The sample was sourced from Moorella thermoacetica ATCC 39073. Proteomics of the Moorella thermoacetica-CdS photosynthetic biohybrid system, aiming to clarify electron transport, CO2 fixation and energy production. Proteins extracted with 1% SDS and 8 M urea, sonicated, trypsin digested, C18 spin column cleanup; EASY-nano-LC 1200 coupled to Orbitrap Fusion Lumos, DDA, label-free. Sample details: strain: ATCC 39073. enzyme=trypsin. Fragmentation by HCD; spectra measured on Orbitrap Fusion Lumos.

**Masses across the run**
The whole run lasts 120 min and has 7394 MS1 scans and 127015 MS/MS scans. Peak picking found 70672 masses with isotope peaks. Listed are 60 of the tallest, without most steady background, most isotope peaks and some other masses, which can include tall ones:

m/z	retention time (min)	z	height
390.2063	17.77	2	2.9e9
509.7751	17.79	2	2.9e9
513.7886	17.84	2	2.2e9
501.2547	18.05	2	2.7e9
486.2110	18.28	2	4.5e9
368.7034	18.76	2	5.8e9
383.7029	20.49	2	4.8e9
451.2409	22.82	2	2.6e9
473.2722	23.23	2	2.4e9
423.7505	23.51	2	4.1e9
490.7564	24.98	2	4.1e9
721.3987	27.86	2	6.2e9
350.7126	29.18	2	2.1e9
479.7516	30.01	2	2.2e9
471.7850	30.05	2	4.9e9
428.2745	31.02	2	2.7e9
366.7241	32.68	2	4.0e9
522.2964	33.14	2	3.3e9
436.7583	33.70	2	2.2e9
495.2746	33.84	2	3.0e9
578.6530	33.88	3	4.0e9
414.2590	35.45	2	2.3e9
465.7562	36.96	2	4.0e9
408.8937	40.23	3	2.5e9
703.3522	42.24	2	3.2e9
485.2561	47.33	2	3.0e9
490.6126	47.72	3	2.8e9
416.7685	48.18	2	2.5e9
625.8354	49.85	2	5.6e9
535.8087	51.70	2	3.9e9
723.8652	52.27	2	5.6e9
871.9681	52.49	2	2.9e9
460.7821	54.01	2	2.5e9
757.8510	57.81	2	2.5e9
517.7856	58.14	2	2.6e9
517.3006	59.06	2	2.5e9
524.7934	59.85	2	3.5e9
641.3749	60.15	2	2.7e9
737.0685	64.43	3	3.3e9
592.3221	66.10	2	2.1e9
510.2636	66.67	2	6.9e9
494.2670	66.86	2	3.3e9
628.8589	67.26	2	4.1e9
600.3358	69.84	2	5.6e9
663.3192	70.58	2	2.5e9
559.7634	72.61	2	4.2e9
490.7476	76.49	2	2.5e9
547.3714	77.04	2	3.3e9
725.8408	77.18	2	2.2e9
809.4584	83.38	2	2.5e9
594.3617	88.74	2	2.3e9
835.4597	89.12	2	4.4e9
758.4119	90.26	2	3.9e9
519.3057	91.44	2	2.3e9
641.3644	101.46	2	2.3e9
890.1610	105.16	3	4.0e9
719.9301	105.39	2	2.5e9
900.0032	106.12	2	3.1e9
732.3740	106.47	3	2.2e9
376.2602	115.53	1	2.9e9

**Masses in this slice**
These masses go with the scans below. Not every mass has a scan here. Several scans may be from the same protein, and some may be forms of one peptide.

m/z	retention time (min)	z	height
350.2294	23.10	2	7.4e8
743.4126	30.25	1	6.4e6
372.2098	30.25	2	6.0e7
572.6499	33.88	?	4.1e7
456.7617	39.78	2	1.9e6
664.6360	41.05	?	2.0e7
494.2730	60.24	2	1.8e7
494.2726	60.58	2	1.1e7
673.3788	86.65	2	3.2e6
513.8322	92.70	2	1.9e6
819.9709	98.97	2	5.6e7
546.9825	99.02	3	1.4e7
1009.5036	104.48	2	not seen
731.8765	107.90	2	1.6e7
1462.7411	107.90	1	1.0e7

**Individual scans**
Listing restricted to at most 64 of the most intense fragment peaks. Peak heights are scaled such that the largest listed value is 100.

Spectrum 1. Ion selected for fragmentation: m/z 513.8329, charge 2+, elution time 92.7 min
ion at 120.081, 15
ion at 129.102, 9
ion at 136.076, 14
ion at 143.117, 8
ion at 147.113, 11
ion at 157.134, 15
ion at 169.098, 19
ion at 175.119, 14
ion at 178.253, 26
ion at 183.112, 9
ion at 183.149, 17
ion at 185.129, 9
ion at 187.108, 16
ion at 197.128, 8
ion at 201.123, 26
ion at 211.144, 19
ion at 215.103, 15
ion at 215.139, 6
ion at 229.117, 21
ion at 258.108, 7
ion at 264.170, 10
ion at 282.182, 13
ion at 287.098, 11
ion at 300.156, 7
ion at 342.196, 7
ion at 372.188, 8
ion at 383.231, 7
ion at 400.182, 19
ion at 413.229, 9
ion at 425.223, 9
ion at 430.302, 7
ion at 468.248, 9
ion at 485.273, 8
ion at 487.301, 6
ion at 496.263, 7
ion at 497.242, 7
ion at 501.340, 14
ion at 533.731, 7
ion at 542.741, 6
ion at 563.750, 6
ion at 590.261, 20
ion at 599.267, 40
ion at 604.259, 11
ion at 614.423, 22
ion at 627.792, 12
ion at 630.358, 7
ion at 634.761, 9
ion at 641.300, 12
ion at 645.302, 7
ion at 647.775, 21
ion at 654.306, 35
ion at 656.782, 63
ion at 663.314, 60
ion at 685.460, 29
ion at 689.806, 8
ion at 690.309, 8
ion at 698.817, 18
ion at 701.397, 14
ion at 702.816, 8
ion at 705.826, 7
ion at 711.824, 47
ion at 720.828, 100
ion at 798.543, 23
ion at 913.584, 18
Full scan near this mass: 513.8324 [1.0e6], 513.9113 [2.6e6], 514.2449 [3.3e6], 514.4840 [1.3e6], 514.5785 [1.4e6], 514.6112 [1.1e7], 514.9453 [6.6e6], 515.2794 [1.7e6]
Annotation:
- y1+ +K, 147.113
- y4+ +GIL, 430.302
- y5+ +A, 501.340
- y6+ +L, 614.423
- y7+ +A, 685.460
- y8+ +L, 798.543
- y9+ +D, 913.584
- b2+ +LD, 229.117
- b3+ +L, 342.196
- y1-H2O+, 129.102
- a2+, 201.123
Rank 1: LDLALAGILK [99%]

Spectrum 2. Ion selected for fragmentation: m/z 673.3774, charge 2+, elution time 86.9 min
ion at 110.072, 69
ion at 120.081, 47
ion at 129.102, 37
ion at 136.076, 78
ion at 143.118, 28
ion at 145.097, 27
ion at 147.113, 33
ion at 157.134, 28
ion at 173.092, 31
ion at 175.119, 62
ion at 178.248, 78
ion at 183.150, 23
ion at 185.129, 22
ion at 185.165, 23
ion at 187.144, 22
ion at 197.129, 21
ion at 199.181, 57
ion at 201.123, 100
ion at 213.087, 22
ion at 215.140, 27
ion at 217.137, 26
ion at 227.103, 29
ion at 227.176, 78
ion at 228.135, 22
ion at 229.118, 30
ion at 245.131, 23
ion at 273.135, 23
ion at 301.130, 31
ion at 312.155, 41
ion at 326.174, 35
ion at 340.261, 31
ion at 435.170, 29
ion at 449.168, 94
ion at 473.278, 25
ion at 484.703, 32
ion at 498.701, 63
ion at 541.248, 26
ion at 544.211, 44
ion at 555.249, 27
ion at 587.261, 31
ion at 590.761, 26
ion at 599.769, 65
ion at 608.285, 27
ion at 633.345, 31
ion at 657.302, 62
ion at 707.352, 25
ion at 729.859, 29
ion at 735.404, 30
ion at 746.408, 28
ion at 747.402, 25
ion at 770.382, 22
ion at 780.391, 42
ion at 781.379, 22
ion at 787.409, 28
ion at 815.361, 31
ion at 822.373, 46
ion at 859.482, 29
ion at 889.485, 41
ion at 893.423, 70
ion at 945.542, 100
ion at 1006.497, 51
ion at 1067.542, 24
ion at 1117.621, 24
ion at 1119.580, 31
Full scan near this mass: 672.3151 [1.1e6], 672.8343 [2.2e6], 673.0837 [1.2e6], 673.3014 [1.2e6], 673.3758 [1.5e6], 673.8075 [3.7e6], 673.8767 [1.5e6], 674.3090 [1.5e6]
Annotation:
- y1+ +R, 175.119
- y6+, 608.285
- y7+ +V, 707.352
- y8+ +D, 822.373
- y9+ +A, 893.423
- y10+ +L, 1006.497
- y11+ +L, 1119.580
- b2+ +LL, 227.176
- b3+ +L, 340.261
- a2+, 199.181
Rank 1: LLLLADVSGSMAR [99%]

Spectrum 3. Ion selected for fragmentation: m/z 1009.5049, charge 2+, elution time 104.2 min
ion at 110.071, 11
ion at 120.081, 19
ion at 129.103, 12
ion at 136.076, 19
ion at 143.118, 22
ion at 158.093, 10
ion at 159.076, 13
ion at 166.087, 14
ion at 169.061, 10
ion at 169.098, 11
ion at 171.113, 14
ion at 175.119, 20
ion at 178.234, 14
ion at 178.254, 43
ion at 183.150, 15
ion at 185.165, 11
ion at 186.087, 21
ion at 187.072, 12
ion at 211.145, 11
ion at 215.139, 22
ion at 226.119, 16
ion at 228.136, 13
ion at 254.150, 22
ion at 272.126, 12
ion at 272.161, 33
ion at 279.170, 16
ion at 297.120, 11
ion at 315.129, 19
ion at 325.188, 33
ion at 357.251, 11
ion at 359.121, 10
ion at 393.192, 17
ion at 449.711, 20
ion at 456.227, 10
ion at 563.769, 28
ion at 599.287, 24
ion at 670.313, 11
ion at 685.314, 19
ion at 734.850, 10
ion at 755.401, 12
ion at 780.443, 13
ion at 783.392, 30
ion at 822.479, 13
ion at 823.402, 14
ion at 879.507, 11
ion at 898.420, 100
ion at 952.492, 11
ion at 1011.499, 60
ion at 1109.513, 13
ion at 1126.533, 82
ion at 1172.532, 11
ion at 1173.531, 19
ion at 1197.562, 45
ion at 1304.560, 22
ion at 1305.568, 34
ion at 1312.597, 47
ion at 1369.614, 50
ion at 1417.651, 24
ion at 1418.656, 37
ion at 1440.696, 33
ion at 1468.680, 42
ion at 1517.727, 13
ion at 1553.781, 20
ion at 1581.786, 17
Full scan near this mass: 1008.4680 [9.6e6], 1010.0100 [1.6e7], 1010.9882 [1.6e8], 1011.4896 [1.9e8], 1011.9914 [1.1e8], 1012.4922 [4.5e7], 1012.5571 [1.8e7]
Annotation:
- y1+ +F, 166.087
- y2+ +L, 279.170
- b6+, 670.313
- b7+ +I, 783.392
- b8+ +D, 898.420
- b9+ +I, 1011.499
- b10+ +D, 1126.533
- b10++, 563.769
- b11+ +A, 1197.562
- b11++, 599.287
- b12+ +D, 1312.597
- b13+ +G, 1369.614
- b13++, 685.314
- b14+ +V, 1468.680
- b14++, 734.850
- b15+ +I, 1581.786
- b10-NH3+, 1109.513
- a7+, 755.401
- a14+, 1440.696
- a15+, 1553.781
- internal GL-CO, 143.118
- internal TG, 159.076
- internal PA, 169.098
- internal GL, 171.113
- internal DA, 187.072
- internal IT, 215.139
- internal NI, 228.136
- internal ITG-H2O, 254.150
- internal DGV, 272.126
- internal ITG, 272.161
- internal DADG, 359.121
- imm(F), 120.081
Rank 1: RPAAC(cam)NIDIDADGVITGLF [99%]
Apparently also in the isolation window: NAEGQVIMYADTITDSMR (2+), giving y1+ 175.119, b2+ 186.087, b3+ 315.129, y3+ 393.192, y7+ 823.402, y10+ 1172.532

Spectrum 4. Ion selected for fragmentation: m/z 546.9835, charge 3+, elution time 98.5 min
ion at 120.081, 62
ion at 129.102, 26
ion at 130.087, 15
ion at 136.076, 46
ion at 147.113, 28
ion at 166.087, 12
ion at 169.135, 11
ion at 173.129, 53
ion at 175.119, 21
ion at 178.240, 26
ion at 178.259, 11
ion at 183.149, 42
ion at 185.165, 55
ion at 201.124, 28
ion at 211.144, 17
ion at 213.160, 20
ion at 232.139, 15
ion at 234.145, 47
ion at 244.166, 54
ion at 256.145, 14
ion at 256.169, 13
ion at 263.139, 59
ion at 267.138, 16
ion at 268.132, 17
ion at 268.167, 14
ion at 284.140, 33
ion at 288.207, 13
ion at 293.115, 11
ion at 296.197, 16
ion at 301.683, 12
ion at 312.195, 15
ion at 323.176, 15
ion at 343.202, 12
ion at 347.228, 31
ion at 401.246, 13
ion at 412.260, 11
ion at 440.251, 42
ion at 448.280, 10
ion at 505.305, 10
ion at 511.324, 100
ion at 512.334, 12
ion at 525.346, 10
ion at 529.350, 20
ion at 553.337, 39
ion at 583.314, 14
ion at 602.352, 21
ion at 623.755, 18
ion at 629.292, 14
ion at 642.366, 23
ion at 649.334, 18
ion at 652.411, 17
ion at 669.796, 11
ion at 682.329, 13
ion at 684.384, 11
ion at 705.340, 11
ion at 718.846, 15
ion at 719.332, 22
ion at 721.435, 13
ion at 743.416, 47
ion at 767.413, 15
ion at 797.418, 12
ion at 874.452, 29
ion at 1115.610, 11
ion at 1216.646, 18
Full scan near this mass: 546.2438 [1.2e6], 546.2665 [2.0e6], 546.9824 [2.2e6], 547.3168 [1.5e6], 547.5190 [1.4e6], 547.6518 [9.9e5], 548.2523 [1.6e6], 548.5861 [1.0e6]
Annotation:
- y1+ +K, 147.113
- y2+ +P, 244.166
- y5+ +PGL, 511.324
- y5++, 256.169
- y6+ +M, 642.366
- y7+ +T, 743.416
- y8+ +M, 874.452
- y11+ +GAI, 1115.610
- y12+ +T, 1216.646
- b2+ +IV, 213.160
- b7+, 652.411
- y1-H2O+, 129.102
- y1-NH3+, 130.087
- a2+, 185.165
- internal PGL, 268.167
- internal PIT, 312.195
- internal ITGA, 343.202
- internal PITGA, 440.251
- internal PITGAI, 553.337
Rank 1: IVPITGAIMTMPGLPK [99%]

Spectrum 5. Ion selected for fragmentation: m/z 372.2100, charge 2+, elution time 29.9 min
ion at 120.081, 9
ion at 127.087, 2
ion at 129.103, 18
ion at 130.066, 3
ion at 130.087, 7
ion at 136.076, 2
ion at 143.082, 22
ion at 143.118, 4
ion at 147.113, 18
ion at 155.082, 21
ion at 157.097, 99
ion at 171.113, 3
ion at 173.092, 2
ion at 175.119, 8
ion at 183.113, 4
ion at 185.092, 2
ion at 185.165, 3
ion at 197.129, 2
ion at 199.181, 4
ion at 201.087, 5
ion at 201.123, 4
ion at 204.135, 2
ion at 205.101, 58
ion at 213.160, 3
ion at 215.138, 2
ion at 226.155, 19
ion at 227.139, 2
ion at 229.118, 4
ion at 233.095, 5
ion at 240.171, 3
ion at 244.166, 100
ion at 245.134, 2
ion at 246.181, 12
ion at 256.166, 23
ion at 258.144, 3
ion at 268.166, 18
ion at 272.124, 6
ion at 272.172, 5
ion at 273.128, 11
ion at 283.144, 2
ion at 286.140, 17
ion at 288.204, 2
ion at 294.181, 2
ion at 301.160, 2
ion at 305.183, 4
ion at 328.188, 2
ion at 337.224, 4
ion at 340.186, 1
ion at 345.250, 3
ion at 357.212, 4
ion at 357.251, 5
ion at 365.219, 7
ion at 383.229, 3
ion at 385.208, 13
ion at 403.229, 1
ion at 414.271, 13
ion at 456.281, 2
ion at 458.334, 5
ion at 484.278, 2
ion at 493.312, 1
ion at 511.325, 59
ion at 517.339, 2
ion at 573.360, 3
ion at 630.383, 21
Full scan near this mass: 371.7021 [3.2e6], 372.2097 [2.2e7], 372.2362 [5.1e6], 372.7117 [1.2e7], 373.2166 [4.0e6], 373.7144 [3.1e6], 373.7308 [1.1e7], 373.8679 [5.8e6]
Compared with scan 4, this peptide measures about 895.52 Da lighter. The peaks in common include scan 4's y1+, y2+, y5+ and y5++.
Annotation:
- y1+ +K, 147.113
- y2+ +P, 244.166
- y3+ +L, 357.251
- y4+ +G, 414.271
- y5+ +P, 511.325
- y5++, 256.166
- b2+ +TM, 233.095
- y1-H2O+, 129.103
- y1-NH3+, 130.087
- y2-H2O+, 226.155
- y2-NH3+, 227.139
- a2+, 205.101
- internal PG-CO, 127.087
- internal GL-CO, 143.118
- internal PG, 155.082
- internal GL, 171.113
- internal PGL, 268.166
- internal PGLP, 365.219
Rank 1: TMPGLPK [99%]

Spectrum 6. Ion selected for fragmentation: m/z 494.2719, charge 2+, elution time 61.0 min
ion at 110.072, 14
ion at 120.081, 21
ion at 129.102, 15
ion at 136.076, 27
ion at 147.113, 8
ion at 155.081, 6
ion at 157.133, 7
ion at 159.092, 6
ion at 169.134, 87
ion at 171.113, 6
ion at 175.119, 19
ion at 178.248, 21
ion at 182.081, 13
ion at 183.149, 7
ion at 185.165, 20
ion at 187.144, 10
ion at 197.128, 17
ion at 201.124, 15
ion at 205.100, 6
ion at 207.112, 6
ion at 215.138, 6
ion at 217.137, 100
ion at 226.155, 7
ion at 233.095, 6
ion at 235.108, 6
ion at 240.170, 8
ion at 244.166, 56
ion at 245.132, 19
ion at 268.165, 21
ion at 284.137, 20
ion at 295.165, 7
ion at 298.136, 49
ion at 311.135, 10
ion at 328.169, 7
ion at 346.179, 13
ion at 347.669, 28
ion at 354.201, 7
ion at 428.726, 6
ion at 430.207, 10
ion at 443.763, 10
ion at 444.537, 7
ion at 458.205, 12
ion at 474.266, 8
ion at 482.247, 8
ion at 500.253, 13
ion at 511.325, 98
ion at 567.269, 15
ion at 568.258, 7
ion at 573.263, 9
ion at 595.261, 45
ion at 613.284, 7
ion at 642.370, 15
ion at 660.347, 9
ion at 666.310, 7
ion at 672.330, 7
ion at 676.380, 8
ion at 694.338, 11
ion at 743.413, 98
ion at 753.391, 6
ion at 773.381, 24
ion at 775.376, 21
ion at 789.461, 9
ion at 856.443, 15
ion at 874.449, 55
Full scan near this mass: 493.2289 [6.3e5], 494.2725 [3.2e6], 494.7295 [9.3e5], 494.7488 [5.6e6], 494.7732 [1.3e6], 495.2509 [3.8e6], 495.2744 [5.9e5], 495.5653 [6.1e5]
Against scan 5, the neutral mass is about 244.12 Da heavier. The peaks in common include that scan's y1+, y2+ and y5+.
Annotation:
- y1+ +K, 147.113
- y2+ +P, 244.166
- y5+ +PGL, 511.325
- y6+ +M, 642.370
- y7+ +T, 743.413
- y8+ +M, 874.449
- b2+ +IM, 245.132
- b3+ +T, 346.179
- y1-H2O+, 129.102
- y2-H2O+, 226.155
- y8-H2O+, 856.443
- y8-H2O++, 428.726
- b3-H2O+, 328.169
- b6-H2O+, 613.284
- a2+, 217.137
- internal PGL, 268.165
Rank 1: IMTMPGLPK [99%]

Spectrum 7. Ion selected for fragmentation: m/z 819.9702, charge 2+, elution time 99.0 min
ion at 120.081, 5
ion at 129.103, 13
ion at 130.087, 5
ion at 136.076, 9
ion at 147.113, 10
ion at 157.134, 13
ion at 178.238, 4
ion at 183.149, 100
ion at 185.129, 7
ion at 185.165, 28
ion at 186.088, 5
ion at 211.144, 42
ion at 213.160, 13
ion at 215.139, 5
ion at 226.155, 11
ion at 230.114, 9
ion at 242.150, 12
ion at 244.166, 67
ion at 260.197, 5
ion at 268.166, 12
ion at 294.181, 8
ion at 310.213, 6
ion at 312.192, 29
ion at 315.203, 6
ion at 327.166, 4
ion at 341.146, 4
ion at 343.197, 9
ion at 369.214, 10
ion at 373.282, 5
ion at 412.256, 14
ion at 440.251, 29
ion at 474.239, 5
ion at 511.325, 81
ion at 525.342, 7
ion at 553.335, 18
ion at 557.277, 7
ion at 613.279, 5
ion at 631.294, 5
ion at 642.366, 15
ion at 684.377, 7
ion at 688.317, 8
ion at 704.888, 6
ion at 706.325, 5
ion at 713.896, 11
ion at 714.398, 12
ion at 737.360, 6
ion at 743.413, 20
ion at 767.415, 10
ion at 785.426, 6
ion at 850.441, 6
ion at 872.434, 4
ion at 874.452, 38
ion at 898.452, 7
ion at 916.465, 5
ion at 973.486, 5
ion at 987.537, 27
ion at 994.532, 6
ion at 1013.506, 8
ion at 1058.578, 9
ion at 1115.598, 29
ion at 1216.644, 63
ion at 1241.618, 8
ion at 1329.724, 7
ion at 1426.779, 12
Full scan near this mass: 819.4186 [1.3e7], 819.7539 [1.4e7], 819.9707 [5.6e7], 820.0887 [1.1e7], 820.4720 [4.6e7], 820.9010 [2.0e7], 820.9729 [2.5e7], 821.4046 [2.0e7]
Same neutral mass as scan 4, in a different charge state. The peaks in common include scan 4's y1+, y2+, y5+, y6+, y7+, y8+, y11+ and y12+.
Annotation:
- y1+ +K, 147.113
- y2+ +P, 244.166
- y5+ +PGL, 511.325
- y6+ +M, 642.366
- y7+ +T, 743.413
- y8+ +M, 874.452
- y9+ +I, 987.537
- y10+ +A, 1058.578
- y11+ +G, 1115.598
- y12+ +T, 1216.644
- y13+ +I, 1329.724
- y14+ +P, 1426.779
- y14++, 713.896
- b2+ +IV, 213.160
- b3+ +P, 310.213
- y1-H2O+, 129.103
- y1-NH3+, 130.087
- y2-H2O+, 226.155
- y14-H2O++, 704.888
- a2+, 185.165
- internal AI-CO, 157.134
- internal PI-CO, 183.149
- internal AI, 185.129
- internal PI, 211.144
- internal IT, 215.139
- internal TGA, 230.114
- internal GAI, 242.150
- internal PGL, 268.166
- internal PIT-H2O, 294.181
- internal PIT, 312.192
- internal ITGA, 343.197
- internal PITG, 369.214
- internal PITGA, 440.251
- internal PITGAI, 553.335
- y14++ 13C, 714.398
Rank 1: IVPITGAIMTMPGLPK [99%]

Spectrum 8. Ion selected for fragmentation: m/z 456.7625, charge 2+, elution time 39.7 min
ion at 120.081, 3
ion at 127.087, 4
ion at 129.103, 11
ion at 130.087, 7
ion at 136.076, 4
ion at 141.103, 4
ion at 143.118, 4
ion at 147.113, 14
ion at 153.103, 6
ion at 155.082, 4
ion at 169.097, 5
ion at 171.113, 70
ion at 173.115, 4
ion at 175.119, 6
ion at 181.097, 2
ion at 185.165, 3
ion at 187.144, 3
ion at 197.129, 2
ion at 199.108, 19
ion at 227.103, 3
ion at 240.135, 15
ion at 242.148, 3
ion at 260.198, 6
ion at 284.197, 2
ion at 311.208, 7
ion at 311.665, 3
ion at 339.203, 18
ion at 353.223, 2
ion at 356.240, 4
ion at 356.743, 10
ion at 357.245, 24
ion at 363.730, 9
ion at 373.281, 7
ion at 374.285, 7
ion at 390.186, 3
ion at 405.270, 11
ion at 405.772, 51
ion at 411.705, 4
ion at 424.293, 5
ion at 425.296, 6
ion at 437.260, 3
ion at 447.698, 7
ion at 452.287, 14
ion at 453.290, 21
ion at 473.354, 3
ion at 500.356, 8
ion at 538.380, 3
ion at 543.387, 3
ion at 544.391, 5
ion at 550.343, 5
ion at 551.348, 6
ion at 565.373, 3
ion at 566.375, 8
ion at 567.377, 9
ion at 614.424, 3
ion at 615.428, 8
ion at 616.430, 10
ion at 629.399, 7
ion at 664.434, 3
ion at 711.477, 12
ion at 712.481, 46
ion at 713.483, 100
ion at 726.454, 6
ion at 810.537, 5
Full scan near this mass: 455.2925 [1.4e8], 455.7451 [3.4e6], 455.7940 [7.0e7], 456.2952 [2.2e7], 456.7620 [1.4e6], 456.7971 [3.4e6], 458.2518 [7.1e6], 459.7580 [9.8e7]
Annotation:
- y1+ +R, 175.119
- y4+ +LVI, 500.356
- y5+ +E, 629.399
- y6+ +P, 726.454
- y6++, 363.730
Rank 1: ADPELVIR [90%]
Apparently also in the isolation window: TPPAAVLLK (2+), giving y1+ 147.113, b2+ 199.108, y2+ 260.198, y3+ 373.281, y5+ 543.387, y6+ 614.424, y7+ 711.477

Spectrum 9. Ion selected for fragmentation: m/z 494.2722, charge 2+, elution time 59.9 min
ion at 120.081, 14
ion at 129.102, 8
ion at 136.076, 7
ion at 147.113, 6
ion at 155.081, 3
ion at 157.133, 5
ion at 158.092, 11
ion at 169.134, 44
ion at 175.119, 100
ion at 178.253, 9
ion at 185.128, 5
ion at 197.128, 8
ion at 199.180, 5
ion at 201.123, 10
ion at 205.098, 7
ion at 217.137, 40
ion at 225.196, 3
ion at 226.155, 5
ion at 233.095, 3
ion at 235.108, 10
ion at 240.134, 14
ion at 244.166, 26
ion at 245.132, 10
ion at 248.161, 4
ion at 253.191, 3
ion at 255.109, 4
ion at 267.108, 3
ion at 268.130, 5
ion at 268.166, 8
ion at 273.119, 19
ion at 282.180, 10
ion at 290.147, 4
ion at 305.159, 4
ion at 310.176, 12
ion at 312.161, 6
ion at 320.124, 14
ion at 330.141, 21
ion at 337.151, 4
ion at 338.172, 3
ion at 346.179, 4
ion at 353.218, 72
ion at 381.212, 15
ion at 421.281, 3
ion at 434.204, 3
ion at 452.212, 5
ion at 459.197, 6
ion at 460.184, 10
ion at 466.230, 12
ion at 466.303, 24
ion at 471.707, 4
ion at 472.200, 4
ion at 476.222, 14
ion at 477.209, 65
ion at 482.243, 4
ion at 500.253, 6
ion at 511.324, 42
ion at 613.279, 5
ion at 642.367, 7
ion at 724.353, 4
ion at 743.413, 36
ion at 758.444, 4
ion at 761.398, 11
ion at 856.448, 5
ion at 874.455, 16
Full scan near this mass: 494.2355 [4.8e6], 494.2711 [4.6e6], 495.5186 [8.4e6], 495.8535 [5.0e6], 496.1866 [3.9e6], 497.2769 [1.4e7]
Same precursor as scan 6. Shared peaks include scan 6's b2+, b3+, y1+, y2+, y5+, y6+, y7+ and y8+.
Annotation:
- y1+ +K, 147.113
- y2+ +P, 244.166
- y5+ +PGL, 511.324
- y6+ +M, 642.367
- y7+ +T, 743.413
- y8+ +M, 874.455
- b2+ +IM, 245.132
- b3+ +T, 346.179
- y1-H2O+, 129.102
- y2-H2O+, 226.155
- y8-H2O+, 856.448
- b6-H2O+, 613.279
- a2+, 217.137
- internal PGL, 268.166
Rank 1: IMTMPGLPK [99%]

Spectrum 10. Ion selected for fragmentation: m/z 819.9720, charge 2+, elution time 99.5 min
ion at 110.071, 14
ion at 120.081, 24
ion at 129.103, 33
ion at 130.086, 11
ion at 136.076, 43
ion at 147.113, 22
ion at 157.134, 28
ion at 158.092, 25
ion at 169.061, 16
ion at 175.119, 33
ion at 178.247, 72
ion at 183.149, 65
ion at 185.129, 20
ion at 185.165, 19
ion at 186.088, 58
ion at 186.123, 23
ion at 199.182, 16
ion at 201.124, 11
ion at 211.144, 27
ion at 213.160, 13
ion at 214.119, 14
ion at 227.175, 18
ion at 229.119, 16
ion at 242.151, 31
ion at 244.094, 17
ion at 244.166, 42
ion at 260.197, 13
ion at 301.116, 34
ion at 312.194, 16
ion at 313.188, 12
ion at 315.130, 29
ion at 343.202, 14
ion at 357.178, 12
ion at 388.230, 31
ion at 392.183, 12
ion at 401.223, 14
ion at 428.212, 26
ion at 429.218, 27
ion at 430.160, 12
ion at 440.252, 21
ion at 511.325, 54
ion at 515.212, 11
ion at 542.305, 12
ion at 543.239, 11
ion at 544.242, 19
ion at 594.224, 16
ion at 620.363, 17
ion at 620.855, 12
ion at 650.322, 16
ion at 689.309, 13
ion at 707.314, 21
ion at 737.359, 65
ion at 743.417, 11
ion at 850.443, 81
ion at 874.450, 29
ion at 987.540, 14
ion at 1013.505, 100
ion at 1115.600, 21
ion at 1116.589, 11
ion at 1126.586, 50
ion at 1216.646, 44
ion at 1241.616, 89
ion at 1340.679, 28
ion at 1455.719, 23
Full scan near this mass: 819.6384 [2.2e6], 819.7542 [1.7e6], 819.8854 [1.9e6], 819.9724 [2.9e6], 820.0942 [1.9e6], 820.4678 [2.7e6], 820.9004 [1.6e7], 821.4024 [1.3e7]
Same neutral mass as scan 4, at another charge. Shared peaks include that scan's b2+, y1+, y2+, y5+, y7+, y8+, y11+ and y12+.
Annotation:
- y1+ +K, 147.113
- y2+ +P, 244.166
- y5+ +PGL, 511.325
- y7+ +TM, 743.417
- y8+ +M, 874.450
- y9+ +I, 987.540
- y11+ +GA, 1115.600
- y12+ +T, 1216.646
- b2+ +IV, 213.160
- y1-H2O+, 129.103
- y1-NH3+, 130.086
- y8-NH3++, 429.218
- a2+, 185.165
Rank 1: IVPITGAIMTMPGLPK [99%]

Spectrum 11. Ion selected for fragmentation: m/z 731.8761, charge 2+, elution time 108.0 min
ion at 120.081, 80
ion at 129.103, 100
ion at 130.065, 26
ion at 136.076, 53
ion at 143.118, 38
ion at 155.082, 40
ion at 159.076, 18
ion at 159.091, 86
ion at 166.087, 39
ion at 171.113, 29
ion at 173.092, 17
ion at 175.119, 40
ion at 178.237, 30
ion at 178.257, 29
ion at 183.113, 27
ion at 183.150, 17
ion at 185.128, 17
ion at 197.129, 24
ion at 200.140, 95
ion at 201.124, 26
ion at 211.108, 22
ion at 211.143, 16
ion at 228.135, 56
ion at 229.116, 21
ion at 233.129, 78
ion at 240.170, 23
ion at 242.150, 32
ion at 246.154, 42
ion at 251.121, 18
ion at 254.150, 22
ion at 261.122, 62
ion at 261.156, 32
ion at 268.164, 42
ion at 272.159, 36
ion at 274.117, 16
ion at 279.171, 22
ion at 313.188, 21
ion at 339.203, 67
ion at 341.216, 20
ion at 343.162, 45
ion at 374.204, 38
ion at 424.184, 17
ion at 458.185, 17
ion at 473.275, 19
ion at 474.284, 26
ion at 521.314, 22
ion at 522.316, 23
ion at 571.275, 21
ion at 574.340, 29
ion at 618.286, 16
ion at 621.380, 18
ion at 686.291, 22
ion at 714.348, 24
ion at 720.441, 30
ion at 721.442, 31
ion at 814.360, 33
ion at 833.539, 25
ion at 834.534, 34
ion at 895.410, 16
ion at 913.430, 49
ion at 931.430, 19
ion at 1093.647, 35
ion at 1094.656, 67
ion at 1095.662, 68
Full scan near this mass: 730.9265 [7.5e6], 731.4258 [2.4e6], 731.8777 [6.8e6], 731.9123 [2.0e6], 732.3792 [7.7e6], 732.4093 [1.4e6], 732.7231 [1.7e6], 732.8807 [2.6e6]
Relative to scan 3, the neutral mass is about 555.26 Da lighter. The peaks in common include scan 3's y1+ and y2+. Moved by the same mass: that scan's b7+ to 228.135 (b2+ here), b8+ to 343.162 (b3+ here), b10+ to 571.275 (b5+ here), b13+ to 814.360 (b8+ here), b14+ to 913.430 (b9+ here).
Annotation:
- y1+ +F, 166.087
- y2+ +L, 279.171
- b2+ +NI, 228.135
- b3+ +D, 343.162
- b5+ +ID, 571.275
- b8+ +ADG, 814.360
- b9+ +V, 913.430
- b2-NH3+, 211.108
- b9-H2O+, 895.410
- a2+, 200.140
- internal ITG-H2O, 254.150
- internal ITG, 272.159
- imm(F), 120.081
Rank 1: NIDIDADGVITGLF [99%]

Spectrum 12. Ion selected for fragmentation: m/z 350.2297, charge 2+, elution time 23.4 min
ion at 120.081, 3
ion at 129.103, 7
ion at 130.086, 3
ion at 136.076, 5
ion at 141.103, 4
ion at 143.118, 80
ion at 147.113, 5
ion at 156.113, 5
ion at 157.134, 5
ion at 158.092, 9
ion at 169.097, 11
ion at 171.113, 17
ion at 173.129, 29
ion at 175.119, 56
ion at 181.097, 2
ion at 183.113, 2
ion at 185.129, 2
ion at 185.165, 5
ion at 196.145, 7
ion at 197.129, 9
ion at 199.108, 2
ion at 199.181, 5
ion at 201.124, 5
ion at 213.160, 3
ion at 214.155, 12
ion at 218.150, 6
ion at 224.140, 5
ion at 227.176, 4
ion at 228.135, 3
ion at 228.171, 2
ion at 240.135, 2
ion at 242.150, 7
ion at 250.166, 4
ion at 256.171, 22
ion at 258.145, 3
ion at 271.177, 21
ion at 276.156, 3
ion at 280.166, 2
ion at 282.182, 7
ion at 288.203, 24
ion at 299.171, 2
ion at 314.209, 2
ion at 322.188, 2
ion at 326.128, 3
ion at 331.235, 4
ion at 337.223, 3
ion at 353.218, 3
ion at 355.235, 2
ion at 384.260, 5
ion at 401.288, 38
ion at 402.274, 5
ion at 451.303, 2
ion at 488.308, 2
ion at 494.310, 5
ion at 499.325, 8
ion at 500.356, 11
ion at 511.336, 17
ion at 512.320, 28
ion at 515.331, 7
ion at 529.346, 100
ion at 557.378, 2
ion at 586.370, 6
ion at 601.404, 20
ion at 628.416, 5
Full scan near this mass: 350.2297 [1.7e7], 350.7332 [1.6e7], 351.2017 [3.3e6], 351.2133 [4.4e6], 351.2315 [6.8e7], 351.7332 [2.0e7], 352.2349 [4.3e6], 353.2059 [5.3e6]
Annotation: none made
Rank 1: no confident match

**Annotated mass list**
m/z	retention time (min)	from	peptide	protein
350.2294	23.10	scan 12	unassigned	-
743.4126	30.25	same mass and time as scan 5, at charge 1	TMPGLPK	fhs
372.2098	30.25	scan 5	TMPGLPK	fhs
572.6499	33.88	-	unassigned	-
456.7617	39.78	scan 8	ADPELVIR	VWA containing CoxE-like protein (Q2RK96)
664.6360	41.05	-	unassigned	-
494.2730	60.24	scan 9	IMTMPGLPK	fhs
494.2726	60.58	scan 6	IMTMPGLPK	fhs
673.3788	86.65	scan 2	LLLLADVSGSMAR	VWA containing CoxE-like protein (Q2RK96)
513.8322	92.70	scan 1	LDLALAGILK	VWA containing CoxE-like protein (Q2RK96)
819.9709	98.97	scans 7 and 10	IVPITGAIMTMPGLPK	fhs
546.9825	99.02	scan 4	IVPITGAIMTMPGLPK	fhs
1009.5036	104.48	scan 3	RPAAC(cam)NIDIDADGVITGLF	fhs
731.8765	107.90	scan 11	NIDIDADGVITGLF	fhs
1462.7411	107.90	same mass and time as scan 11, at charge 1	NIDIDADGVITGLF	fhs

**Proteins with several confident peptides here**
- Scans 1, 2 and 8: 3 peptides of VWA containing CoxE-like protein (Moth_0826, Q2RK96). These scans cover residues 216-223, 280-292 and 353-362 of its 445 residues.
- Scans 3, 4, 5, 6, 7, 9, 10 and 11: 5 peptides of Formate--tetrahydrofolate ligase (fhs, Q2RM91). These scans cover residues 525-559 of its 559 residues.